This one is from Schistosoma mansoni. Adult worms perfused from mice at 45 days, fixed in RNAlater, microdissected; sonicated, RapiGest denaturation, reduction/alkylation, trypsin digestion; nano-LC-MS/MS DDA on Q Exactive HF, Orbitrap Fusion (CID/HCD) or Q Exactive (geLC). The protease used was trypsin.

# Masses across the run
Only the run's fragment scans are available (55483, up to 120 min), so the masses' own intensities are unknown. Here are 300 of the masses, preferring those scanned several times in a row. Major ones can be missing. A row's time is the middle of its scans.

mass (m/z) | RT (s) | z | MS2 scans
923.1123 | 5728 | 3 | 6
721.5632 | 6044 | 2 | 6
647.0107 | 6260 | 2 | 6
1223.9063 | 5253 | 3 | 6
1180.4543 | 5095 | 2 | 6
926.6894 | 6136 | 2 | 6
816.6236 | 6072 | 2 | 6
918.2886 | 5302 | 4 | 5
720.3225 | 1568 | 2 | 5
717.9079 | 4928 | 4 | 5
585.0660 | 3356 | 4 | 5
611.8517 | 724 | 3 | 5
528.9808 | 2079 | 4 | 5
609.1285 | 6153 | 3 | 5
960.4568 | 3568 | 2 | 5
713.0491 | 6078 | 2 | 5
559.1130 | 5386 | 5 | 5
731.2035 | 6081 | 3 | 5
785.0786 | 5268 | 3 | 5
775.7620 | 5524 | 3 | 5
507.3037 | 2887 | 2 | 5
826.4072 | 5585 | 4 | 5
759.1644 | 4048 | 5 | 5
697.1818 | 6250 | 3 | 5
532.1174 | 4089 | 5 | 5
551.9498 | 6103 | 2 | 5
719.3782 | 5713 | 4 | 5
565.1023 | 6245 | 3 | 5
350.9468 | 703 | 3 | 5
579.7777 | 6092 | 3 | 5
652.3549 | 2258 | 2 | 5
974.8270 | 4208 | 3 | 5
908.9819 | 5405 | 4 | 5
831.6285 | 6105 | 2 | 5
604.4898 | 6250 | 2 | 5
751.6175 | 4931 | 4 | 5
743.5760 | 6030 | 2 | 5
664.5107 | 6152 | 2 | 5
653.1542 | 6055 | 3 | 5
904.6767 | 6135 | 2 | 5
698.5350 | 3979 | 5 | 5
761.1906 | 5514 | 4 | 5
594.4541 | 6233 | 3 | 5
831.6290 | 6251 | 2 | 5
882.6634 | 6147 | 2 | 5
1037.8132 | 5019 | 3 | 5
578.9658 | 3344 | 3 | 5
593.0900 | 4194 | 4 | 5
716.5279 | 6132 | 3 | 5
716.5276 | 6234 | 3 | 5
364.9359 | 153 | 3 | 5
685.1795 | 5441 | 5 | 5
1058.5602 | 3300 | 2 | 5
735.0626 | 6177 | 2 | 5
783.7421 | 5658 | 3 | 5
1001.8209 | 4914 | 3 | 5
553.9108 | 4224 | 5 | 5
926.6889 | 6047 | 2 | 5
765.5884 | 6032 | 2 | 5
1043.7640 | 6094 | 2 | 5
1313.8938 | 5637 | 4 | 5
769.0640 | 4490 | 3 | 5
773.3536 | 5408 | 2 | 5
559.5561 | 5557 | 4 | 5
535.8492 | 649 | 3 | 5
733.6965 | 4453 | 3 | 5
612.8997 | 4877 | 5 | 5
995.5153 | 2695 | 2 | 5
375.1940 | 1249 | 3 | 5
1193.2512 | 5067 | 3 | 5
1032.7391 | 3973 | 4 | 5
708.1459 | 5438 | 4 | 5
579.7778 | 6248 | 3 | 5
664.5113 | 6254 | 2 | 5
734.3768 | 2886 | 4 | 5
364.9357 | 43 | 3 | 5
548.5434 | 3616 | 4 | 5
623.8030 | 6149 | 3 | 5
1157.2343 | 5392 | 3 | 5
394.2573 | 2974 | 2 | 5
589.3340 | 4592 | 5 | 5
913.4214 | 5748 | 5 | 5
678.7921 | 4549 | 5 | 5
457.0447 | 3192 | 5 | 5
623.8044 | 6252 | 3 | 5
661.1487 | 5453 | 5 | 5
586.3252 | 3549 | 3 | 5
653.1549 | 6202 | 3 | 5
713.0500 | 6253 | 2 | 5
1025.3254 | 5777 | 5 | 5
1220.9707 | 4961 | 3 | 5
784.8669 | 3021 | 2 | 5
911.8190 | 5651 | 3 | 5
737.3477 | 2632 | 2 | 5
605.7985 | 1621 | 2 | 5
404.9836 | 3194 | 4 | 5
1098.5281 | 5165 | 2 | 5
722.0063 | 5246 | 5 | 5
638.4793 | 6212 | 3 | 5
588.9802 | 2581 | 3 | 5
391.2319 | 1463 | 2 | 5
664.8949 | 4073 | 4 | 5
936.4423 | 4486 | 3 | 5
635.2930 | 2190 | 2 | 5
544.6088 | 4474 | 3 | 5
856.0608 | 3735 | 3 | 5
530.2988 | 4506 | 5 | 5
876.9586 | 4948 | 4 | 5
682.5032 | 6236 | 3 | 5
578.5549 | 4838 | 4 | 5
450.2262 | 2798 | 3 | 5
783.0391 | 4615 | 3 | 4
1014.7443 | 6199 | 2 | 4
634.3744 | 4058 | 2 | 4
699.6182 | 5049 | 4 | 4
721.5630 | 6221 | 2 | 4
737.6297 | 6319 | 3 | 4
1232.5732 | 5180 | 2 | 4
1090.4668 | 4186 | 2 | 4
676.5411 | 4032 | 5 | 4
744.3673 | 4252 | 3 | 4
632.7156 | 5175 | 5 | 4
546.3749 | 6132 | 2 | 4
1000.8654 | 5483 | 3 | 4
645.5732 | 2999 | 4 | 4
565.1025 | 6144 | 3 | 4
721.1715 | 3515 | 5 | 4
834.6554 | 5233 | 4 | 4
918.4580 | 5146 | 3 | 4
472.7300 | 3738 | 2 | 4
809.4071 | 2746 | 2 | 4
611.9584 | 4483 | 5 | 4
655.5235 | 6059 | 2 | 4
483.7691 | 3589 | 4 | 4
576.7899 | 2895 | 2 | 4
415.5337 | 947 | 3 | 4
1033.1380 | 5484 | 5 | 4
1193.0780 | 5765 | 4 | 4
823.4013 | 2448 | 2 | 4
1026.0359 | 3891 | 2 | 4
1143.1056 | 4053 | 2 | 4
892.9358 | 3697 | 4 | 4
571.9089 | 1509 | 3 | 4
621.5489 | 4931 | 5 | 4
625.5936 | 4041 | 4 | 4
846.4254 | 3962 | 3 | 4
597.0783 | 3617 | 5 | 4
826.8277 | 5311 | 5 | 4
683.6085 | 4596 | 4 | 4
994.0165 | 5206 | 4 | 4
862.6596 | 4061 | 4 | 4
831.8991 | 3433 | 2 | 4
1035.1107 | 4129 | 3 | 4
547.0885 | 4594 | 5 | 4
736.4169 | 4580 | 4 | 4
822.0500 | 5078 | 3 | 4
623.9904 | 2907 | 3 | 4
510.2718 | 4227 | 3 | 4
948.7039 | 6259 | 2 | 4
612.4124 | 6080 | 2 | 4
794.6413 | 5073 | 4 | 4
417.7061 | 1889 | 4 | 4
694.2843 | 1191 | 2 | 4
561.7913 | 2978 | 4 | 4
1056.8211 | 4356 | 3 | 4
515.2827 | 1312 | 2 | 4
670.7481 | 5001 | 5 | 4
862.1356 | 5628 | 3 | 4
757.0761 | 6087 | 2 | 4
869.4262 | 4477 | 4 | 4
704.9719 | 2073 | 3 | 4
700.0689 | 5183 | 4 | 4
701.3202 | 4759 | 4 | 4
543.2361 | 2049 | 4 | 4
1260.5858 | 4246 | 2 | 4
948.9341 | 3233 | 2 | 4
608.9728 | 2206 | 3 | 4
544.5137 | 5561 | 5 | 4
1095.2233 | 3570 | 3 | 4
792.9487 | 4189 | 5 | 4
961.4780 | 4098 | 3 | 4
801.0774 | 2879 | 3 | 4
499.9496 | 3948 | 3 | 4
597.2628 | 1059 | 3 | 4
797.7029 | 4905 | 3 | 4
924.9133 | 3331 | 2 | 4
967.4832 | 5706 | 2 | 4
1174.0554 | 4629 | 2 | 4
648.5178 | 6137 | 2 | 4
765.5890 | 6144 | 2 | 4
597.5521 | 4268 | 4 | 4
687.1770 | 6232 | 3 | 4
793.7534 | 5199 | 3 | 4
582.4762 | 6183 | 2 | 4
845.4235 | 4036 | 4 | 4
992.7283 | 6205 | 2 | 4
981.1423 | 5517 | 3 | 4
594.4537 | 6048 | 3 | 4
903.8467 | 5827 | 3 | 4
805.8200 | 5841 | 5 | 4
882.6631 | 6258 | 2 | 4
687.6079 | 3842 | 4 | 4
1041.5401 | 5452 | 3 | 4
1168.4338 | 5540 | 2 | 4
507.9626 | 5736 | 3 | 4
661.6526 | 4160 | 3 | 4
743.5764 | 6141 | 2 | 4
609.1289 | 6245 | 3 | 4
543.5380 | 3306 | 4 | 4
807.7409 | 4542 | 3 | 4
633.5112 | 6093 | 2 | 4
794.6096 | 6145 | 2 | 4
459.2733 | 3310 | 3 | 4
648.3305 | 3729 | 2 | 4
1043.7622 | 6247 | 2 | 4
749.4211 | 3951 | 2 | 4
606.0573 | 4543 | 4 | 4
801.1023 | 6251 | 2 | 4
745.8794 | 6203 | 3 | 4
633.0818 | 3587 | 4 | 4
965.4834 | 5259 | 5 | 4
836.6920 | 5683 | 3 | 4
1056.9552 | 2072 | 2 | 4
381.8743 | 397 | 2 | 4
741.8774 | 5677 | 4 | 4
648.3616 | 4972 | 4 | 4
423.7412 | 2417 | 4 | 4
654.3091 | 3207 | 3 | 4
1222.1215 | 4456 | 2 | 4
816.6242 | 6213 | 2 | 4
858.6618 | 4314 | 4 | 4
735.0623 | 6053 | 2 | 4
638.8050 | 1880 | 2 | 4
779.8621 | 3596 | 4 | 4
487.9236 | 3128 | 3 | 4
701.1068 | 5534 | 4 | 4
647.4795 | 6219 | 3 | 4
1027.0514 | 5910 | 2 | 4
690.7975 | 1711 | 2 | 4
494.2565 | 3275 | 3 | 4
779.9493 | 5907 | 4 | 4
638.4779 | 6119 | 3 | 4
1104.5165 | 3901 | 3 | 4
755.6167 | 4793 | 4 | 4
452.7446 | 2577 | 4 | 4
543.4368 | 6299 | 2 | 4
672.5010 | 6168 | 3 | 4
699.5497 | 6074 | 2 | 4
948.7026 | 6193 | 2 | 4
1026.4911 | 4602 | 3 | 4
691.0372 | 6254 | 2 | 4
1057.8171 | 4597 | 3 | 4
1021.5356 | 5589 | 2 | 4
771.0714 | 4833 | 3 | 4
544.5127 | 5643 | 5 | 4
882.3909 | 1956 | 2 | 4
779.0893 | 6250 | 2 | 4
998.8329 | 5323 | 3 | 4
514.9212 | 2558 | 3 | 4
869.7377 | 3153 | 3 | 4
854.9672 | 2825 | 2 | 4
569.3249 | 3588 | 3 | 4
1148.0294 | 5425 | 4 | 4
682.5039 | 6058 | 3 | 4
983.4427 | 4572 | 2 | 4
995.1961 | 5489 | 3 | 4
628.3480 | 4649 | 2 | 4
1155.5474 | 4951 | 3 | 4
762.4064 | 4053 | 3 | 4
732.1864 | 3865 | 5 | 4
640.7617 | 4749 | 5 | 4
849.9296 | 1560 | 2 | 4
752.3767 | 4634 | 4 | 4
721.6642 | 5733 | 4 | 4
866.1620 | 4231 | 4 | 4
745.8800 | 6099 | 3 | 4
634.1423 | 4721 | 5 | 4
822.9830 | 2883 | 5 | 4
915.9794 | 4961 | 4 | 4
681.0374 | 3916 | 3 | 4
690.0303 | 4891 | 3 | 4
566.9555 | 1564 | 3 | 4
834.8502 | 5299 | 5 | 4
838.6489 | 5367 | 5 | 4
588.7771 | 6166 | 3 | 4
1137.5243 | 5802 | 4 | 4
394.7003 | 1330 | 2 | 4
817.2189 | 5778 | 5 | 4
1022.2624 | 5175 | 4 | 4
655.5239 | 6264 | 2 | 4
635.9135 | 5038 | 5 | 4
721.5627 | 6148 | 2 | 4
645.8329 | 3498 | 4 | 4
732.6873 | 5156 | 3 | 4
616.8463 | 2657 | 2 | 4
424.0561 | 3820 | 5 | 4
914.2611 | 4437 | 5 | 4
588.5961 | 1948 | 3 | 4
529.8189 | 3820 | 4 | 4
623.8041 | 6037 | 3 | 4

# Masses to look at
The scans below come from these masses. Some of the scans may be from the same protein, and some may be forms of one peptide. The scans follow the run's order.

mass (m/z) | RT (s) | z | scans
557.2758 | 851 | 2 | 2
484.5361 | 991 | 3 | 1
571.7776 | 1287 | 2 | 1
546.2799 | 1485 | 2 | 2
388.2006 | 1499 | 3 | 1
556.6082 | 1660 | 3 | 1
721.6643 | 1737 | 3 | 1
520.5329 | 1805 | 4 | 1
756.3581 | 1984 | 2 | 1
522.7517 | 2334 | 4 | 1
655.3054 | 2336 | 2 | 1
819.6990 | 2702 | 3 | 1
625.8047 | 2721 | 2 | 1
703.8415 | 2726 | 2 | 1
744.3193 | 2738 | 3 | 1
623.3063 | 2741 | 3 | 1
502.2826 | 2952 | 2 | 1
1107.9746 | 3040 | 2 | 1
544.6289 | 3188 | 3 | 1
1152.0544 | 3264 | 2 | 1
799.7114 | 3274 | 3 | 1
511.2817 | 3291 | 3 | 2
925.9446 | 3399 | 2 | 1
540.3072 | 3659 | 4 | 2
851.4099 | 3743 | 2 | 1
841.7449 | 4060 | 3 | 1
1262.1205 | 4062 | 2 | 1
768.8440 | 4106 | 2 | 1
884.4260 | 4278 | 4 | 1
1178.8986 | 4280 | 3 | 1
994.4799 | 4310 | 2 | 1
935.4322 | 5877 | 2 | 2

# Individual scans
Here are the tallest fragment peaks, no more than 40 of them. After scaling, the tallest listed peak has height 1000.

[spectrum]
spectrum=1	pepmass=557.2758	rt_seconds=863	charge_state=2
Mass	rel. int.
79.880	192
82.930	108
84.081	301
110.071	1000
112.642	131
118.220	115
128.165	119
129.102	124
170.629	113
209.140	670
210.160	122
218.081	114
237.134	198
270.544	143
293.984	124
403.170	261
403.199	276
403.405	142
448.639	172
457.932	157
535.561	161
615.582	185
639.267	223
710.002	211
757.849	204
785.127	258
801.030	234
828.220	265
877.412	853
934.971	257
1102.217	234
Top hit: unassigned

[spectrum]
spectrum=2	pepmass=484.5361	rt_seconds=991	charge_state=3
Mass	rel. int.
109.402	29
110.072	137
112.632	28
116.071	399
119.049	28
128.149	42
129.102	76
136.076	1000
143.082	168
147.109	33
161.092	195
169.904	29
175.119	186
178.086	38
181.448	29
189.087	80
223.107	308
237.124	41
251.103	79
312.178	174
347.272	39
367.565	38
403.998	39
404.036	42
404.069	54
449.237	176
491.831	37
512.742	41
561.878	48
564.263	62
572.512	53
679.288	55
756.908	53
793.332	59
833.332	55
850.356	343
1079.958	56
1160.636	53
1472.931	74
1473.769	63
Top hit: STYSYGNDDHHR
Posterior probability: 99%
Source protein: DUF3800 domain-containing protein (G4LX23)
Peaks accounted for:
imm. H	110.072
imm. Y	136.076
a2	161.092
y1	175.119
b2	189.087
internal YS-28	223.107
internal YS	251.103
y2	312.178
y3	449.237
y4	564.263
y5	679.288
y6	793.332
y7-17	833.332
y7	850.356

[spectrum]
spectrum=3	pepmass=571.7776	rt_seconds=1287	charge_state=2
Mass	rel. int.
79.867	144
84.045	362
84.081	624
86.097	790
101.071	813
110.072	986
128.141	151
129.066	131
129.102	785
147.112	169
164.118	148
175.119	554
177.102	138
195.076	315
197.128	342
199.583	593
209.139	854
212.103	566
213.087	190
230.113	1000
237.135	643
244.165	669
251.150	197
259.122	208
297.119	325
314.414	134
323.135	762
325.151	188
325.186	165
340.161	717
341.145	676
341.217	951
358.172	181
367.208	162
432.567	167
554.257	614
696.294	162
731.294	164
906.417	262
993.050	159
Top hit: HVYDSEAPPK
Posterior probability: 99%
Source protein: Protein phosphatase 1 binding protein, putative (A0A3Q0KQ98)
Peaks accounted for:
imm. E-18	84.045
imm. K-17	84.081
imm. H	110.072
y1-18	129.102
y1	147.112
a2	209.139
b2	237.135
y2	244.165
y3	341.217
b6	731.294
y8	906.417

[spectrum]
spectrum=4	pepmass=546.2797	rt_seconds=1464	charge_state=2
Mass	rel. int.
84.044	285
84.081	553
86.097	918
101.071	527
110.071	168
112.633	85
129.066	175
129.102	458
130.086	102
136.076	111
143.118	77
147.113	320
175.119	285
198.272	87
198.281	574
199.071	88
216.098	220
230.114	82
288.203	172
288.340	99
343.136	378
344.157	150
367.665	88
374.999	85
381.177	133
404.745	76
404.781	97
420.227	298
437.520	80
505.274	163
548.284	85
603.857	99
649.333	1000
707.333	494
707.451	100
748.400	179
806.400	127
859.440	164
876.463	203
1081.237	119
Top hit: TNQVTQC[Carbamidomethyl]LK
Posterior probability: 99%
Source protein: Autophagy-related protein 16 domain-containing protein (A0A5K4FED0)
Peaks accounted for:
imm. Q-17	84.044
imm. K-17	84.081
imm. L/I	86.097
imm. Q	101.071
y1-18	129.102
y1-17	130.086
y1	147.113
b2-17	199.071
b2	216.098
b3	344.157
y3	420.227
y4	548.284
y5	649.333
y6	748.400
y7-17	859.440
y7	876.463

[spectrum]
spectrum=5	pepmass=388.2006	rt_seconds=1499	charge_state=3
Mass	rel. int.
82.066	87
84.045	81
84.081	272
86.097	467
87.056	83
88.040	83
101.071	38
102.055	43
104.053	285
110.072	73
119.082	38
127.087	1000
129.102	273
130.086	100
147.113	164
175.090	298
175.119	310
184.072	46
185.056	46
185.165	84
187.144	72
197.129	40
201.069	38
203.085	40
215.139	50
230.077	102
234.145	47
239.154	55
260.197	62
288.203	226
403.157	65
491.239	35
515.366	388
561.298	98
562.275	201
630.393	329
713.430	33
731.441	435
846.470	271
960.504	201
Top hit: AMNDTDKVLR
Posterior probability: 99%
Source protein: DUF3800 domain-containing protein (G4LX23)
Peaks accounted for:
imm. K-17	84.081
imm. L/I	86.097
imm. N	87.056
imm. D	88.040
imm. M	104.053
a2	175.090
y1	175.119
b2	203.085
internal ND	230.077
y2	288.203
y4	515.366
y5	630.393
y6-18	713.430
y6	731.441
y7	846.470
y8	960.504

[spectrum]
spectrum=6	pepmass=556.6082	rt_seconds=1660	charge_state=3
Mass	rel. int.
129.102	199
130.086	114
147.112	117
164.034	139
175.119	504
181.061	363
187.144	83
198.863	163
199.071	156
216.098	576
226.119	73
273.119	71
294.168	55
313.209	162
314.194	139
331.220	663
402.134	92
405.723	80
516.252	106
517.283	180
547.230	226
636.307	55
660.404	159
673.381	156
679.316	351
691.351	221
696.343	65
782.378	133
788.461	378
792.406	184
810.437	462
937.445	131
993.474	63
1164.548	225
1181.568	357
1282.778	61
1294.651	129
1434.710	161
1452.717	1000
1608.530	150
Top hit: SQGTLGNNSIYSDRR
Posterior probability: 99%
Source protein: DUF3800 domain-containing protein (G4LX23)
Peaks accounted for:
y1	175.119
b2-17	199.071
b2	216.098
b3	273.119
y2-18	313.209
y2-17	314.194
y2	331.220
y4-17	516.252
y5-17	679.316
y5	696.343
y14-17^2	782.378
y6-17	792.406
y8-17	993.474
y10-17	1164.548
y10	1181.568
y11	1294.651
y13-18	1434.710
y13	1452.717

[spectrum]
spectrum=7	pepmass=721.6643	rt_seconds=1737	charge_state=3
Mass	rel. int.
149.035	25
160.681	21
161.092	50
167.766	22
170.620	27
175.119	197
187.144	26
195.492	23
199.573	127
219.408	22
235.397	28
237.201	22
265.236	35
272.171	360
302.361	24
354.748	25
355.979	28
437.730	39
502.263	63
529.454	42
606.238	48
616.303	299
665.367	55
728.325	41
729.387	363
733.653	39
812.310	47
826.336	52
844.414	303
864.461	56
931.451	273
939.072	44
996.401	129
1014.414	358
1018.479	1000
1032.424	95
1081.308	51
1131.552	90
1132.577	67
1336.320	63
Top hit: TSTGHSGSESTISSDINTEPR
Posterior probability: 90%
Source protein: Protein phosphatase 1 binding protein, putative (A0A3Q0KQ98)
Peaks accounted for:
a2	161.092
y1	175.119
y2	272.171
y4	502.263
y5	616.303
y6	729.387
b9-18	826.336
y7	844.414
y8	931.451
b11-18	1014.414
y9	1018.479
b11	1032.424
y10	1131.552

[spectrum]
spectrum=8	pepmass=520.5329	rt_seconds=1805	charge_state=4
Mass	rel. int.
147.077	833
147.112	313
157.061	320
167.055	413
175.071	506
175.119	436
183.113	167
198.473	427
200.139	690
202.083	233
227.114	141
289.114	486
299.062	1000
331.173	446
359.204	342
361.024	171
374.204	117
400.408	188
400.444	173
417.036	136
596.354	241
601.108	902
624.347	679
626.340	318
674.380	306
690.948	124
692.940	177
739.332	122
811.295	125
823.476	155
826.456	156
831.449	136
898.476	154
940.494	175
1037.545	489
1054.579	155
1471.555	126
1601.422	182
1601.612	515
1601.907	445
Top hit: SSNISSRPPVPNSLQRPSR
Posterior probability: 90%
Source protein: Protein phosphatase 1 binding protein, putative (A0A3Q0KQ98)
Peaks accounted for:
a2	147.077
b2-18	157.061
b2	175.071
y1	175.119
b3	289.114
internal SSR	331.173
y3	359.204
y5-17	626.340
y12^2	674.380
y7-17	826.456
y8-17	940.494
y9-17	1037.545
y9	1054.579

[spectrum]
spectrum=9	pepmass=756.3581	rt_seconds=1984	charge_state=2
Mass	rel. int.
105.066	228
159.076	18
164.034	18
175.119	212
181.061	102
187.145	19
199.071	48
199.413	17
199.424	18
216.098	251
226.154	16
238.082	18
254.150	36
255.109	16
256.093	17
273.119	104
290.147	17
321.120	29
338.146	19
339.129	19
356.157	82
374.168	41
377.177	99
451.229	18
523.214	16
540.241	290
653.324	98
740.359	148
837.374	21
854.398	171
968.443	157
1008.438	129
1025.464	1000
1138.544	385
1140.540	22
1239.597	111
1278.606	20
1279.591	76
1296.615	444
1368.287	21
Compared with scan 6, this peptide measures about 156.10 Da lighter. Recurring here: scan 6's b2, b3 and y1. Shifted by that mass: that scan's y5 to 540.241 (y4 here), y10 to 1025.464 (y9 here), y11 to 1138.544 (y10 here), y13 to 1296.615 (y12 here).
Top hit: SQGTLGNNSIYSDR
Posterior probability: 99%
Source protein: DUF3800 domain-containing protein (G4LX23)
Peaks accounted for:
internal GT	159.076
y1	175.119
b2-17	199.071
b2	216.098
b3-18	255.109
b3-17	256.093
b3	273.119
y2	290.147
b4-18	356.157
b4	374.168
y3	377.177
y4-17	523.214
y4	540.241
y5	653.324
y6	740.359
y7-17	837.374
y7	854.398
y8	968.443
y9-17	1008.438
y9	1025.464
y10	1138.544
y11	1239.597
y12-18	1278.606
y12-17	1279.591
y12	1296.615

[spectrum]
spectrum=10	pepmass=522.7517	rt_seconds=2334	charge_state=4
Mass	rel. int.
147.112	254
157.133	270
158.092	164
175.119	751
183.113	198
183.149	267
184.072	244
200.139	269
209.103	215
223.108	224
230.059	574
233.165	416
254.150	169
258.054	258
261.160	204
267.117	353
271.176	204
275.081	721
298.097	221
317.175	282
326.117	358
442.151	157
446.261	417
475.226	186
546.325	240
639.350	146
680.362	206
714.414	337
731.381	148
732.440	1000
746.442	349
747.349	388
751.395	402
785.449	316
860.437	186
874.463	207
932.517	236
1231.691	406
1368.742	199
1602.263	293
Top hit: C[Carbamidomethyl]NIGDC[Carbamidomethyl]HASGQRPISFIR
Posterior probability: 90%
Source protein: alanine transaminase (A0A3Q0KLR5)
Peaks accounted for:
y1-17	158.092
y1	175.119
b2-17	258.054
y2-17	271.176
b2	275.081
y6	732.440
y11	1231.691
y12	1368.742

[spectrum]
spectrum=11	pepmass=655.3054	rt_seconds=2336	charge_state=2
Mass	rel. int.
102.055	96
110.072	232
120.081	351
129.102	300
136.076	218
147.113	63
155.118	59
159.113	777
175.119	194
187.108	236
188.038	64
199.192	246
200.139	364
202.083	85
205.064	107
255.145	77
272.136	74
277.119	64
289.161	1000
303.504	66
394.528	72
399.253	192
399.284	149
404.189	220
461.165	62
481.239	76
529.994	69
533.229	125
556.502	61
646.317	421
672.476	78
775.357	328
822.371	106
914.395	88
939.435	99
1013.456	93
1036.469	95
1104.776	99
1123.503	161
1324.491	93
Top hit: SVSNFEIEN[Deamidated]NR
Posterior probability: 98%
Source protein: DUF3800 domain-containing protein (G4LX23)
Peaks accounted for:
imm. E	102.055
imm. F	120.081
a2	159.113
y1	175.119
b2	187.108
internal SN	202.083
y2-17	272.136
internal FE	277.119
y2	289.161
y3	404.189
y4	533.229
y5	646.317
y6	775.357
y8	1036.469
y9	1123.503

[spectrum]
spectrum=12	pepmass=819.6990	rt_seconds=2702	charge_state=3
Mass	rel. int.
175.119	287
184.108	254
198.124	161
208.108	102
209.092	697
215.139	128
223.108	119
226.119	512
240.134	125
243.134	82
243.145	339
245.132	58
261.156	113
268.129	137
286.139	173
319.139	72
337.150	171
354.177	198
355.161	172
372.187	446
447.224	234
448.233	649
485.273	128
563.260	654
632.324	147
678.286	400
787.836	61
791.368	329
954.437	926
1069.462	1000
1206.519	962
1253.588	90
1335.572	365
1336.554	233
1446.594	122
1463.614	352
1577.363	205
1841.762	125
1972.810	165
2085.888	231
Top hit: NKEIMSYQQEHDYIDDC[Carbamidomethyl]LR
Posterior probability: 99%
Source protein: DUF3800 domain-containing protein (G4LX23)
Peaks accounted for:
y1	175.119
internal EI-28	215.139
b2-17	226.119
internal EI	243.134
b2	243.145
internal IM	245.132
b3-18	354.177
b3-17	355.161
b3	372.187
y3	448.233
b4	485.273
y4	563.260
y5	678.286
y12-17^2	787.836
y6	791.368
y7	954.437
y8	1069.462
y9	1206.519
y10	1335.572
y11-17	1446.594
y11	1463.614
y14	1841.762
y15	1972.810
y16	2085.888

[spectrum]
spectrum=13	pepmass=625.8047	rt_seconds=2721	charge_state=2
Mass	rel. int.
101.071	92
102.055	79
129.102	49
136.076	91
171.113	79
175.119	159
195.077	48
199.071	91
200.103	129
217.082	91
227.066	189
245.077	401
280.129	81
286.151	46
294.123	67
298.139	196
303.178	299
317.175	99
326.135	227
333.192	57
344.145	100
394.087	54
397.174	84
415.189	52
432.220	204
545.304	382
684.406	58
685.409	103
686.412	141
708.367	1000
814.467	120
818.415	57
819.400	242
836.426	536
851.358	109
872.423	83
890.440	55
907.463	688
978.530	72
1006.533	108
Top hit: EDVAQYIEQR
Posterior probability: 99%
Source protein: alanine transaminase (A0A3Q0KLR5)
Peaks accounted for:
imm. Q	101.071
a1	102.055
imm. Y	136.076
internal VA	171.113
y1	175.119
internal AQ	200.103
a2	217.082
b2-18	227.066
b2	245.077
y2-17	286.151
y2	303.178
b3-18	326.135
b3	344.145
b4-18	397.174
y3	432.220
y4	545.304
y5	708.367
y6-18	818.415
y6	836.426
y7-17	890.440
y7	907.463
y8	1006.533

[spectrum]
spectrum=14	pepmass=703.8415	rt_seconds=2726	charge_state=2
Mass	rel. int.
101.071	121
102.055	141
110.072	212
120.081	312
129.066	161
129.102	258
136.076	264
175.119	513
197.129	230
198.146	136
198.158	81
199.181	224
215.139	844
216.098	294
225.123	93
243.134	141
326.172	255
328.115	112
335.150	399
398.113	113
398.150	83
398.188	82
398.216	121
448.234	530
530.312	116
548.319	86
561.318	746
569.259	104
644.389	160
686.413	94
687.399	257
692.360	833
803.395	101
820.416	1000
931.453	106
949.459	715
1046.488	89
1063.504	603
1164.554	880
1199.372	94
Top hit: EITNEQMLLC[Carbamidomethyl]R
Posterior probability: 99%
Source protein: Acyl-CoA dehydrogenase (A0A3Q0KKH5)
Peaks accounted for:
imm. Q	101.071
a1	102.055
y1	175.119
a2	215.139
internal TN	216.098
b2-18	225.123
b2	243.134
b3-18	326.172
y2	335.150
y3	448.234
y4	561.318
b5-18	569.259
y5	692.360
y6-17	803.395
y6	820.416
y7-18	931.453
y7	949.459
y8	1063.504
y9	1164.554

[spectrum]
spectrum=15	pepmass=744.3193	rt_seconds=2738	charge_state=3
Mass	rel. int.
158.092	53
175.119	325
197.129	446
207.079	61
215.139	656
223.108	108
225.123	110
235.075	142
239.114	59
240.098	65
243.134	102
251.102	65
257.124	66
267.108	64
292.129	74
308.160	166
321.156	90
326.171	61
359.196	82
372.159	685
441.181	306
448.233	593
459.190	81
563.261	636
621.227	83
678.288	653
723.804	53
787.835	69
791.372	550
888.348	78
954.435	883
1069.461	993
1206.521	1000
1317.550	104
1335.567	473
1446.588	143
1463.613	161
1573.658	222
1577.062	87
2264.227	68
Relative to scan 12, the neutral mass is about 226.14 Da lighter. Shared peaks include scan 12's y4, y5, y6, y7, y8, y9, y10 and y11.
Top hit: EIM[Oxidation]SYQQEHDYIDDC[Carbamidomethyl]LR
Posterior probability: 99%
Source protein: DUF3800 domain-containing protein (G4LX23)
Peaks accounted for:
y1-17	158.092
y1	175.119
internal M[Oxidation]S-28	207.079
a2	215.139
internal SY-28	223.108
b2-18	225.123
internal M[Oxidation]S	235.075
internal EH-28	239.114
b2	243.134
internal SY	251.102
internal QQ	257.124
internal EH	267.108
internal YQ	292.129
b3-64	326.171
b3-18	372.159
y3	448.233
b4-18	459.190
y4	563.261
y5	678.288
y11-17^2	723.804
y12-17^2	787.835
y6	791.372
y7	954.435
y8	1069.461
y9	1206.521
y10-18	1317.550
y10	1335.567
y11-17	1446.588
y11	1463.613
y12-18	1573.658

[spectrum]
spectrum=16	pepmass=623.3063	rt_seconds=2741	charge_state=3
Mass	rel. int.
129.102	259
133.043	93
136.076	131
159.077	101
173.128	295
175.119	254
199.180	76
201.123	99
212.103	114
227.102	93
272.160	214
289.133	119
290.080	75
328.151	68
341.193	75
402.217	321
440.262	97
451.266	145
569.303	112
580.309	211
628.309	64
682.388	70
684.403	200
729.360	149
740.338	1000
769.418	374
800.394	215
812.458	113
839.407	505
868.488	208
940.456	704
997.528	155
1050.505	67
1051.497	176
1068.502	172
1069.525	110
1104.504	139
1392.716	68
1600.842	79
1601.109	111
Top hit: C[Carbamidomethyl]KIPETAQTVC[Carbamidomethyl]EYIR
Posterior probability: 99%
Source protein: DUF3800 domain-containing protein (G4LX23)
Peaks accounted for:
a1	133.043
imm. Y	136.076
internal TV-28	173.128
y1	175.119
internal TV	201.123
internal PE	227.102
b2	289.133
internal C[Carbamidomethyl]E	290.080
internal PET	328.151
b3	402.217
y3	451.266
y4	580.309
b5	628.309
b6	729.360
y5	740.338
b7	800.394
y6	839.407
y7	940.456
y8-18	1050.505
y8	1068.502
Looks chimeric with: TGLINGSGTAEVSLEVGHK, 3+, precursor 623.66. Ions: b2 159.077, b3 272.160, y3 341.193, y4 440.262, y5 569.303, y6 682.388, y7 769.418, y8 868.488, y9 997.528

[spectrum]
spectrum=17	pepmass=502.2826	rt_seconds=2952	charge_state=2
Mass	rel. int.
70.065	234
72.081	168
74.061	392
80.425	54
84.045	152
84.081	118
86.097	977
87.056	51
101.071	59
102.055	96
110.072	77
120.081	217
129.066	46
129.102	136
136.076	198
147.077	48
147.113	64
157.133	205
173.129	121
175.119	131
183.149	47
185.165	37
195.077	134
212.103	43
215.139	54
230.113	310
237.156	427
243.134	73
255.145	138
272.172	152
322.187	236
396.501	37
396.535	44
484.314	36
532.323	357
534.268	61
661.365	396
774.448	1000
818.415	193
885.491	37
Top hit: TQLEFLPR
Posterior probability: 99%
Source protein: Squamous cell carcinoma antigen recognized by T-cells 3 (G4VLY9)
Peaks accounted for:
imm. P	70.065
a1	74.061
imm. E-18	84.045
imm. L/I	86.097
imm. Q	101.071
imm. E	102.055
imm. F	120.081
y1	175.119
b2-18	212.103
internal LE-28	215.139
b2	230.113
internal LE	243.134
y2-17	255.145
y2	272.172
y4	532.323
y5	661.365
y6	774.448

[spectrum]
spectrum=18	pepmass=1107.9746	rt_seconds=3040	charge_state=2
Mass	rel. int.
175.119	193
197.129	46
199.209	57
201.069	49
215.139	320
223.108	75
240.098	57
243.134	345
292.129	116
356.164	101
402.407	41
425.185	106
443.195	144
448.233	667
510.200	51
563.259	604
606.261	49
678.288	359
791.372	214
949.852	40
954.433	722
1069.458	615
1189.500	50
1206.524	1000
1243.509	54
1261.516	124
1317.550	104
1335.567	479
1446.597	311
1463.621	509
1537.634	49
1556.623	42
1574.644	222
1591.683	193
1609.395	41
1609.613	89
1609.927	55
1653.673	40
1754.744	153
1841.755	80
Compared with scan 15, the neutral mass is about 16.00 Da lighter. Recurring here: scan 15's y4, y5, y6, y7, y8, y9, y10 and y11.
Top hit: EIMSYQQEHDYIDDC[Carbamidomethyl]LR
Posterior probability: 99%
Source protein: DUF3800 domain-containing protein (G4LX23)
Peaks accounted for:
y1	175.119
a2	215.139
b2	243.134
internal YQ	292.129
b3-18	356.164
b4-18	443.195
y3	448.233
internal MSYQ	510.200
y4	563.259
b5-18	606.261
y5	678.288
y6	791.372
y7	954.433
y8	1069.458
y9-17	1189.500
y9	1206.524
b10-18	1243.509
b10	1261.516
y10-18	1317.550
y10	1335.567
y11-17	1446.597
y11	1463.621
y12-17	1574.644
y12	1591.683
y13	1754.744

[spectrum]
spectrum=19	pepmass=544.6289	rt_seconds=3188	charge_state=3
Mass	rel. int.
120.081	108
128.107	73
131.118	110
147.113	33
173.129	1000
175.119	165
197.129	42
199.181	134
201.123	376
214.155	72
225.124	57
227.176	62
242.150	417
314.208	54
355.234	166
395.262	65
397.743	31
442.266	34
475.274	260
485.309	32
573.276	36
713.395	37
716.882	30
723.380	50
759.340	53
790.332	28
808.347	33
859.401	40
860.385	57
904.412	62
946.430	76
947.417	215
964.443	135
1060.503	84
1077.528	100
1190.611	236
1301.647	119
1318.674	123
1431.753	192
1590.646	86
Top hit: SILQLISTGEDGSRR
Posterior probability: 99%
Source protein: alanine transaminase (A0A3Q0KLR5)
Peaks accounted for:
a2	173.129
y1	175.119
internal IL-28	199.181
b2	201.123
internal LQ-28	214.155
internal IL	227.176
internal LQ	242.150
b3	314.208
internal ILQ	355.234
b4	442.266
y4	475.274
y5-17	573.276
y7-17	759.340
y8-18	859.401
y8-17	860.385
y9-18	946.430
y9-17	947.417
y9	964.443
y10-17	1060.503
y10	1077.528
y11	1190.611
b13	1301.647
y12	1318.674
y13	1431.753

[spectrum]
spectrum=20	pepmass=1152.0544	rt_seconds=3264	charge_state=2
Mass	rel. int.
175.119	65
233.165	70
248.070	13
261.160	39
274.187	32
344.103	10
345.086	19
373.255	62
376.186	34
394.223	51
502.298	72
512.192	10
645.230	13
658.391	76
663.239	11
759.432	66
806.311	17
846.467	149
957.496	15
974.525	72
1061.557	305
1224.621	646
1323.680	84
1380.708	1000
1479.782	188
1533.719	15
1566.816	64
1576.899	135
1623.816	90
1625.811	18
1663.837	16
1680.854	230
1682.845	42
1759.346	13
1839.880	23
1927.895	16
Top hit: FLDSC[Carbamidomethyl]GGSVGVYSQSTGVEVVR
Posterior probability: 99%
Source protein: alanine transaminase (A0A3Q0KLR5)
Peaks accounted for:
y1	175.119
a2	233.165
internal SC[Carbamidomethyl]	248.070
b2	261.160
y2	274.187
y3	373.255
b3	376.186
y4	502.298
y6	658.391
y7	759.432
b8-18	806.311
y8	846.467
y9-17	957.496
y9	974.525
y10	1061.557
y11	1224.621
y12	1323.680
y13	1380.708
y14	1479.782
y15	1566.816
y17-17	1663.837
y17	1680.854

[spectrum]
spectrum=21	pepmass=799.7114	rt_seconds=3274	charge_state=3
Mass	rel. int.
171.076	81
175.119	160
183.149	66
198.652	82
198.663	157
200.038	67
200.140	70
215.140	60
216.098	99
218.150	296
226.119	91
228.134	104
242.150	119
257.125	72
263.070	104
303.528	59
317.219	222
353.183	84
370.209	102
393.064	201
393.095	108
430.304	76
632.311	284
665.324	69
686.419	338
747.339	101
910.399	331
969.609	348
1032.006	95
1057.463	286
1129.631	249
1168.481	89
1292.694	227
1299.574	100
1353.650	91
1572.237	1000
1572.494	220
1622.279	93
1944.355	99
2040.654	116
Top hit: TSM[Oxidation]DNSTTNHYC[Carbamidomethyl]GLIQQLVAK
Posterior probability: 90%
Source protein: Dynein light chain roadblock (Q15ET8)
Peaks accounted for:
b2-18	171.076
y2-18	200.140
y2	218.150
y3	317.219
internal IQQ	370.209
y4	430.304
y6	686.419
y9	969.609
y10	1129.631
y11	1292.694

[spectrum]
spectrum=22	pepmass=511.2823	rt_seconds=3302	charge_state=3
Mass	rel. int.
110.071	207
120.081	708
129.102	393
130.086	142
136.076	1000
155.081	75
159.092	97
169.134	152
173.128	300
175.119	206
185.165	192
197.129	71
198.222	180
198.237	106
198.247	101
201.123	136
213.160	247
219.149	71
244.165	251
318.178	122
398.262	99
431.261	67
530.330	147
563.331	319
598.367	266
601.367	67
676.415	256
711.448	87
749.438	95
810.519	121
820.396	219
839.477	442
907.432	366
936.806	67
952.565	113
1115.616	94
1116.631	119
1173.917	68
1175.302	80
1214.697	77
Top hit: YGPVYLYLYRPK
Posterior probability: 99%
Source protein: DUF3800 domain-containing protein (G4LX23)
Peaks accounted for:
y1-18	129.102
y1-17	130.086
imm. Y	136.076
y2	244.165
y4	563.331
y5	676.415
y6	839.477
y7	952.565
y8	1115.616
y9	1214.697

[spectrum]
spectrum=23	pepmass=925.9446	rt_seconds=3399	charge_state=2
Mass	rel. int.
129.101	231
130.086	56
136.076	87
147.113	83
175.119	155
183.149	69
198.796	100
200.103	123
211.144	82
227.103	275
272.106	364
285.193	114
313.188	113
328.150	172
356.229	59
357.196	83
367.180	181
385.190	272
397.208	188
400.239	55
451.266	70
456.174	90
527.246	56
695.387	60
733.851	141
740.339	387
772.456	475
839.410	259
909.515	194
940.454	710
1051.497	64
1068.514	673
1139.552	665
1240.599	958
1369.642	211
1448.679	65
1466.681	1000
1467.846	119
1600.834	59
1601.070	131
Relative to scan 16, this peptide measures about 17.02 Da lighter. Recurring here: scan 16's y1, y3, y5, y6, y7 and y8. Moved by the same mass: that scan's b2 to 272.106, b3 to 385.190.
Top hit: C[Pyro-carbamidomethyl]KIPETAQTVC[Carbamidomethyl]EYIR
Posterior probability: 75%
Other candidates: anything else (confidence 25%)
Source protein: DUF3800 domain-containing protein (G4LX23), if the peptide is right
Peaks accounted for:
imm. Y	136.076
y1	175.119
internal IP-28	183.149
internal AQ	200.103
internal IP	211.144
internal PE	227.103
b2	272.106
internal PET	328.150
a3	357.196
b3-18	367.180
b3	385.190
y3	451.266
internal PETAQ	527.246
y12^2	733.851
y5	740.339
y6	839.410
y7	940.454
y8-17	1051.497
y8	1068.514
y9	1139.552
y10	1240.599
y11	1369.642
y12-18	1448.679
y12	1466.681

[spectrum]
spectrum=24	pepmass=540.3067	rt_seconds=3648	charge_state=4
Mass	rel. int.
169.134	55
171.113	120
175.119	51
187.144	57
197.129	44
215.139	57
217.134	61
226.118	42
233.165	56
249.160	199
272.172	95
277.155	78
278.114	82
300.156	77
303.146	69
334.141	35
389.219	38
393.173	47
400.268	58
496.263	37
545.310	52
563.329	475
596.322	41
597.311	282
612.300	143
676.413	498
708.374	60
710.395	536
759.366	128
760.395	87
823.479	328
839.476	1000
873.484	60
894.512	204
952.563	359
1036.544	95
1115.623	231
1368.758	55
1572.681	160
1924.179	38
Relative to scan 22, the neutral mass is about 626.37 Da heavier. Shared peaks include that scan's y4, y5, y6, y7 and y8.
Top hit: GLITNKYGPVYLYLYRPK
Posterior probability: 90%
Source protein: DUF3800 domain-containing protein (G4LX23)
Peaks accounted for:
internal PV-28	169.134
b2	171.113
internal IT-28	187.144
internal PV	197.129
internal IT	215.139
internal YL-28	249.160
internal YL	277.155
y3	400.268
y4	563.329
internal YLYR	596.322
y5	676.413
y6	839.476
y7	952.563
y8	1115.623
y11	1368.758
Looks chimeric with: GGYFGELALLTSHPR, 3+, precursor 539.95. Ions: y1 175.119, y2 272.172, b3 278.114, y4 496.263, y5 597.311, y6 710.395, y7 823.479, y8 894.512

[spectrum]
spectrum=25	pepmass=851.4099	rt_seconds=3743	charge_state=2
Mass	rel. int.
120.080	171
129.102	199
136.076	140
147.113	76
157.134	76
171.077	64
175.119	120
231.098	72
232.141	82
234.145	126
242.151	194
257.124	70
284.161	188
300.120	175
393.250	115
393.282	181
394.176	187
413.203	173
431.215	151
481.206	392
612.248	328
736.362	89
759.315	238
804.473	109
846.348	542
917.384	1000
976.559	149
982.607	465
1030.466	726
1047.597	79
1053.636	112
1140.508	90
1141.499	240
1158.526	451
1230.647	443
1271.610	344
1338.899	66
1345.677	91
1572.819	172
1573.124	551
Top hit: ISTELQLASFMSC[Carbamidomethyl]SK
Posterior probability: 99%
Source protein: alanine transaminase (A0A3Q0KLR5)
Peaks accounted for:
imm. F	120.080
y1-18	129.102
y1	147.113
internal TE	231.098
y2	234.145
internal LQ	242.151
b3-18	284.161
y3	394.176
b4-18	413.203
b4	431.215
y4	481.206
y5	612.248
y6	759.315
y7	846.348
y8	917.384
y9	1030.466
y10-18	1140.508
y10-17	1141.499
y10	1158.526
y11	1271.610

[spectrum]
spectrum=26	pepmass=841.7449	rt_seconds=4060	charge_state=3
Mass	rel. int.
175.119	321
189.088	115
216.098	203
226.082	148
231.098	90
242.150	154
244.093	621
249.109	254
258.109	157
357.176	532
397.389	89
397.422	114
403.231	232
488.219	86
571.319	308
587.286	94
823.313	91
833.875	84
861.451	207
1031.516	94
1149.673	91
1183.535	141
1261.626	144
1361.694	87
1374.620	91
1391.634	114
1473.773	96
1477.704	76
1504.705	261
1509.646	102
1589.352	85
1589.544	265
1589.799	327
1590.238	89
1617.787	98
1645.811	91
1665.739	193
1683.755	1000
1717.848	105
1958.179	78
Top hit: NEIMVAPDRDYSLIVIQETSTE
Posterior probability: 90%
Source protein: Dynein light chain roadblock (Q15ET8)
Peaks accounted for:
a2	216.098
b2-18	226.082
y2-18	231.098
b2	244.093
y2	249.109
b3	357.176
b4	488.219
b5	587.286
b12-17	1374.620
b12	1391.634
b13	1504.705
a14	1589.799
b14	1617.787

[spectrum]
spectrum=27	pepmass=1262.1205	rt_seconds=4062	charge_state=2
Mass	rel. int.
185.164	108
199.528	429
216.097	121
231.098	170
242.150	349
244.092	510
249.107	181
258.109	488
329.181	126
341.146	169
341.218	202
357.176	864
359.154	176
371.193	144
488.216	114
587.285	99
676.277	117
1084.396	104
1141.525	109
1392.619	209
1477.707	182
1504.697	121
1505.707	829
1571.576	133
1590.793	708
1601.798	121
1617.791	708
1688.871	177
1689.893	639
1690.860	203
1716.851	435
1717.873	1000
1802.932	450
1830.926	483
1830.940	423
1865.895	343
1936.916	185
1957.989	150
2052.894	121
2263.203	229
Same neutral mass as scan 26, in a different charge state and at about the same time. The peaks in common include that scan's b2, b3, b4, b5, b13, b14 and y2.
Top hit: NEIMVAPDRDYSLIVIQETSTE
Posterior probability: 99%
Source protein: Dynein light chain roadblock (Q15ET8)
Peaks accounted for:
a2	216.097
y2-18	231.098
b2	244.092
y2	249.107
a3	329.181
internal QET-18	341.146
internal VIQ	341.218
b3	357.176
internal QET	359.154
internal IQE	371.193
b4	488.216
b5	587.285
y6-18	676.277
b10	1141.525
b13	1504.697
b14	1617.791
a15	1688.871
b15	1716.851
y16	1865.895
y17	1936.916
b17	1957.989

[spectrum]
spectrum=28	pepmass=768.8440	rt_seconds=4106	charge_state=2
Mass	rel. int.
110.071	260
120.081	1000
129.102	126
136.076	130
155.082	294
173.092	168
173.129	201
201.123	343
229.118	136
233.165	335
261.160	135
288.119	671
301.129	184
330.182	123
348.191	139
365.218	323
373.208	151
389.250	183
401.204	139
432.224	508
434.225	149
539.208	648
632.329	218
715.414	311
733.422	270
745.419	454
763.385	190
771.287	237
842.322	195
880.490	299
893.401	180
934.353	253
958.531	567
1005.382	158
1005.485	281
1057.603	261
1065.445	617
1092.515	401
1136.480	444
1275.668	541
Top hit: ATDLAGDGSWMHYL
Posterior probability: 90%
Source protein: Protein phosphatase 1 binding protein, putative (A0A3Q0KQ98)
Peaks accounted for:
imm. H	110.071
imm. Y	136.076
b2-18	155.082
b2	173.092
b3	288.119
a4	373.208
b4	401.204
y3	432.224
y7	893.401
y9	1065.445
y10	1136.480
Looks chimeric with: FISMVNVLGADTLR, 2+, precursor 768.42. Ions: b2 261.160, b3 348.191, y3 389.250, y7 745.419, y9 958.531, y10 1057.603, y12 1275.668

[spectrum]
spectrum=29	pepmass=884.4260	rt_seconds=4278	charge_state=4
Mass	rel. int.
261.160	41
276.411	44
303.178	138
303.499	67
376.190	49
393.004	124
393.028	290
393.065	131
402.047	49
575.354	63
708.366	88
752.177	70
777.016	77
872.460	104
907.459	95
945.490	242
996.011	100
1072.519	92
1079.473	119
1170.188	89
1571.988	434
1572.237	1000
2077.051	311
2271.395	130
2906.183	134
Against scan 13, the neutral mass is about 2284.08 Da heavier. Recurring here: that scan's y2, y5 and y7.
Top hit: FLDSC[Carbamidomethyl]GGSVGVYSQSTGVEVVREDVAQYIEQR
Posterior probability: 90%
Source protein: alanine transaminase (A0A3Q0KLR5)
Peaks accounted for:
b2	261.160
y2	303.178
b3	376.190
y5	708.366
y7	907.459
y16^2	945.490
y17^2	996.011
b11	1079.473

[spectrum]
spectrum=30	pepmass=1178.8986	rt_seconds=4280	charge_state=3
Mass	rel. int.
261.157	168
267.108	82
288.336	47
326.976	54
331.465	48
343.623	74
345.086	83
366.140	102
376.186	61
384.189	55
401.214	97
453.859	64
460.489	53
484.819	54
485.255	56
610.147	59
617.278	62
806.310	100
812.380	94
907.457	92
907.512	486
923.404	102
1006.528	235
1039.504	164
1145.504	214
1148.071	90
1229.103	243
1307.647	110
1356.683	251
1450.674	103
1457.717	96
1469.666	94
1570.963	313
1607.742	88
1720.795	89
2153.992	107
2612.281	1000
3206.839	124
The same neutral mass as scan 29, in a different charge state and at about the same time. Shared peaks include scan 29's b2, b3 and y7.
Top hit: FLDSC[Carbamidomethyl]GGSVGVYSQSTGVEVVREDVAQYIEQR
Posterior probability: 60%
Other candidates: anything else (confidence 40%)
Source protein: alanine transaminase (A0A3Q0KLR5), if the peptide is right
Peaks accounted for:
b2	261.157
b3	376.186
b8-18	806.310
y7	907.457
b9	923.404
y8	1006.528
b30-18^2	1607.742
y23	2612.281

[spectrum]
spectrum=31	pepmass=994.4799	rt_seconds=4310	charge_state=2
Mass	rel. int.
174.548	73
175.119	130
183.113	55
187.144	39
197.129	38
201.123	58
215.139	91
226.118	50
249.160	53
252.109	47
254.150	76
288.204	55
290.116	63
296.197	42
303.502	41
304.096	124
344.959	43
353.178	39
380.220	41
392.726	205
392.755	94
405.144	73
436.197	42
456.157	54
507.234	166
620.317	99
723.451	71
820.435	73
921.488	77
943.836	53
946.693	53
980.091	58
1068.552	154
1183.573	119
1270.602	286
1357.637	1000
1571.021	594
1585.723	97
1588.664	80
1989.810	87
Top hit: ITGMDISSDFTTVLAC[Carbamidomethyl]TR
Posterior probability: 99%
Source protein: Autophagy-related protein 16 domain-containing protein (A0A5K4FED0)
Peaks accounted for:
y1	175.119
internal IS-18	183.113
a2	187.144
b2-18	197.129
internal IS	201.123
b2	215.139
b3-18	254.150
internal TGM	290.116
internal GMD	304.096
internal TGMD	405.144
y3	436.197
y4	507.234
y5	620.317
y7	820.435
y8	921.488
y9	1068.552
y10	1183.573
y11	1270.602
y12	1357.637

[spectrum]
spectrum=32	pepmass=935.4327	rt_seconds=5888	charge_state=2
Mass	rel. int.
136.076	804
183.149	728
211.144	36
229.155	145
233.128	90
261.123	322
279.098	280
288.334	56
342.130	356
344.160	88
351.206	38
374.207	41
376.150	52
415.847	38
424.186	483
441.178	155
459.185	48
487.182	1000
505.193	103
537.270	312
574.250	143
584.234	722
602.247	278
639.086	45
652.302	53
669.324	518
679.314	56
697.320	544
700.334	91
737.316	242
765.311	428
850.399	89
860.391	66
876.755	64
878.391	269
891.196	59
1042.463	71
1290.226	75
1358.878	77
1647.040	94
Top hit: unknown

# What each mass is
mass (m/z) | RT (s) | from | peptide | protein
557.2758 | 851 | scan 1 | unassigned | -
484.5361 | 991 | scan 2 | STYSYGNDDHHR | DUF3800 domain-containing protein (G4LX23)
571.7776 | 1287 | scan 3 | HVYDSEAPPK | Protein phosphatase 1 binding protein, putative (A0A3Q0KQ98)
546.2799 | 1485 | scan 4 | TNQVTQC[Carbamidomethyl]LK | Autophagy-related protein 16 domain-containing protein (A0A5K4FED0)
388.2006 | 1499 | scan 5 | AMNDTDKVLR | DUF3800 domain-containing protein (G4LX23)
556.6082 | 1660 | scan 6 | SQGTLGNNSIYSDRR | DUF3800 domain-containing protein (G4LX23)
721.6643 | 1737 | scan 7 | TSTGHSGSESTISSDINTEPR | Protein phosphatase 1 binding protein, putative (A0A3Q0KQ98)
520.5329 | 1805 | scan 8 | SSNISSRPPVPNSLQRPSR | Protein phosphatase 1 binding protein, putative (A0A3Q0KQ98)
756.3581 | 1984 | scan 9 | SQGTLGNNSIYSDR | DUF3800 domain-containing protein (G4LX23)
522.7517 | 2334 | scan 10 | C[Carbamidomethyl]NIGDC[Carbamidomethyl]HASGQRPISFIR | alanine transaminase (A0A3Q0KLR5)
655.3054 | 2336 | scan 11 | SVSNFEIEN[Deamidated]NR | DUF3800 domain-containing protein (G4LX23)
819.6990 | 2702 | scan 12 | NKEIMSYQQEHDYIDDC[Carbamidomethyl]LR | DUF3800 domain-containing protein (G4LX23)
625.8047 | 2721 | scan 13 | EDVAQYIEQR | alanine transaminase (A0A3Q0KLR5)
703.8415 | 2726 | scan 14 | EITNEQMLLC[Carbamidomethyl]R | Acyl-CoA dehydrogenase (A0A3Q0KKH5)
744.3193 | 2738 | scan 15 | EIM[Oxidation]SYQQEHDYIDDC[Carbamidomethyl]LR | DUF3800 domain-containing protein (G4LX23)
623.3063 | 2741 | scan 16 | C[Carbamidomethyl]KIPETAQTVC[Carbamidomethyl]EYIR | DUF3800 domain-containing protein (G4LX23)
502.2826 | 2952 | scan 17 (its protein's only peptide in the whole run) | TQLEFLPR | Squamous cell carcinoma antigen recognized by T-cells 3 (G4VLY9) (rests on one peptide)
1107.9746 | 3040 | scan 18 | EIMSYQQEHDYIDDC[Carbamidomethyl]LR | DUF3800 domain-containing protein (G4LX23)
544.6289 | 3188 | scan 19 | SILQLISTGEDGSRR | alanine transaminase (A0A3Q0KLR5)
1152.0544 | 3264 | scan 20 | FLDSC[Carbamidomethyl]GGSVGVYSQSTGVEVVR | alanine transaminase (A0A3Q0KLR5)
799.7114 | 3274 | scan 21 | TSM[Oxidation]DNSTTNHYC[Carbamidomethyl]GLIQQLVAK | Dynein light chain roadblock (Q15ET8)
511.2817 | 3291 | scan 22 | YGPVYLYLYRPK | DUF3800 domain-containing protein (G4LX23)
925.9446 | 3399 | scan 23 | C[Pyro-carbamidomethyl]KIPETAQTVC[Carbamidomethyl]EYIR (uncertain) | DUF3800 domain-containing protein (G4LX23), if the peptide is right
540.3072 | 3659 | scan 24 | GLITNKYGPVYLYLYRPK | DUF3800 domain-containing protein (G4LX23)
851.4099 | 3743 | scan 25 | ISTELQLASFMSC[Carbamidomethyl]SK | alanine transaminase (A0A3Q0KLR5)
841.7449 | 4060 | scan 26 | NEIMVAPDRDYSLIVIQETSTE | Dynein light chain roadblock (Q15ET8)
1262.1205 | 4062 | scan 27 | NEIMVAPDRDYSLIVIQETSTE | Dynein light chain roadblock (Q15ET8)
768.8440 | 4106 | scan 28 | ATDLAGDGSWMHYL | Protein phosphatase 1 binding protein, putative (A0A3Q0KQ98)
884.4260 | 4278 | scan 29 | FLDSC[Carbamidomethyl]GGSVGVYSQSTGVEVVREDVAQYIEQR | alanine transaminase (A0A3Q0KLR5)
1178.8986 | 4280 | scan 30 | FLDSC[Carbamidomethyl]GGSVGVYSQSTGVEVVREDVAQYIEQR (uncertain) | alanine transaminase (A0A3Q0KLR5), if the peptide is right
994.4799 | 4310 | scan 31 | ITGMDISSDFTTVLAC[Carbamidomethyl]TR | Autophagy-related protein 16 domain-containing protein (A0A5K4FED0)
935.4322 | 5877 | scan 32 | unassigned | -

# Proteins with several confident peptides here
- Scans 2, 5, 6, 9, 11, 12, 15, 16, 18, 22 and 24: 10 peptides of DUF3800 domain-containing protein (G4LX23). These scans cover residues 3-21, 132-146, 148-157, 175-185 and 250-294 of its 300 residues. Scan 23 may belong here too.
- Scans 3, 7, 8 and 28: 4 peptides of Protein phosphatase 1 binding protein, putative (A0A3Q0KQ98). These scans cover residues 13-33, 413-431, 514-523 and 677-690 of its 690 residues.
- Scans 4 and 31: 2 peptides of Autophagy-related protein 16 domain-containing protein (A0A5K4FED0). These scans cover residues 428-445 and 456-464 of its 543 residues.
- Scans 10, 13, 19, 20, 25 and 29: 6 peptides of alanine transaminase (A0A3Q0KLR5). These scans cover residues 46-63, 91-122, 144-158 and 279-293 of its 475 residues. Scan 30 may belong here too.
- Scans 21, 26 and 27: 2 peptides of Dynein light chain roadblock (Q15ET8). These scans cover residues 32-52 and 76-97 of its 97 residues.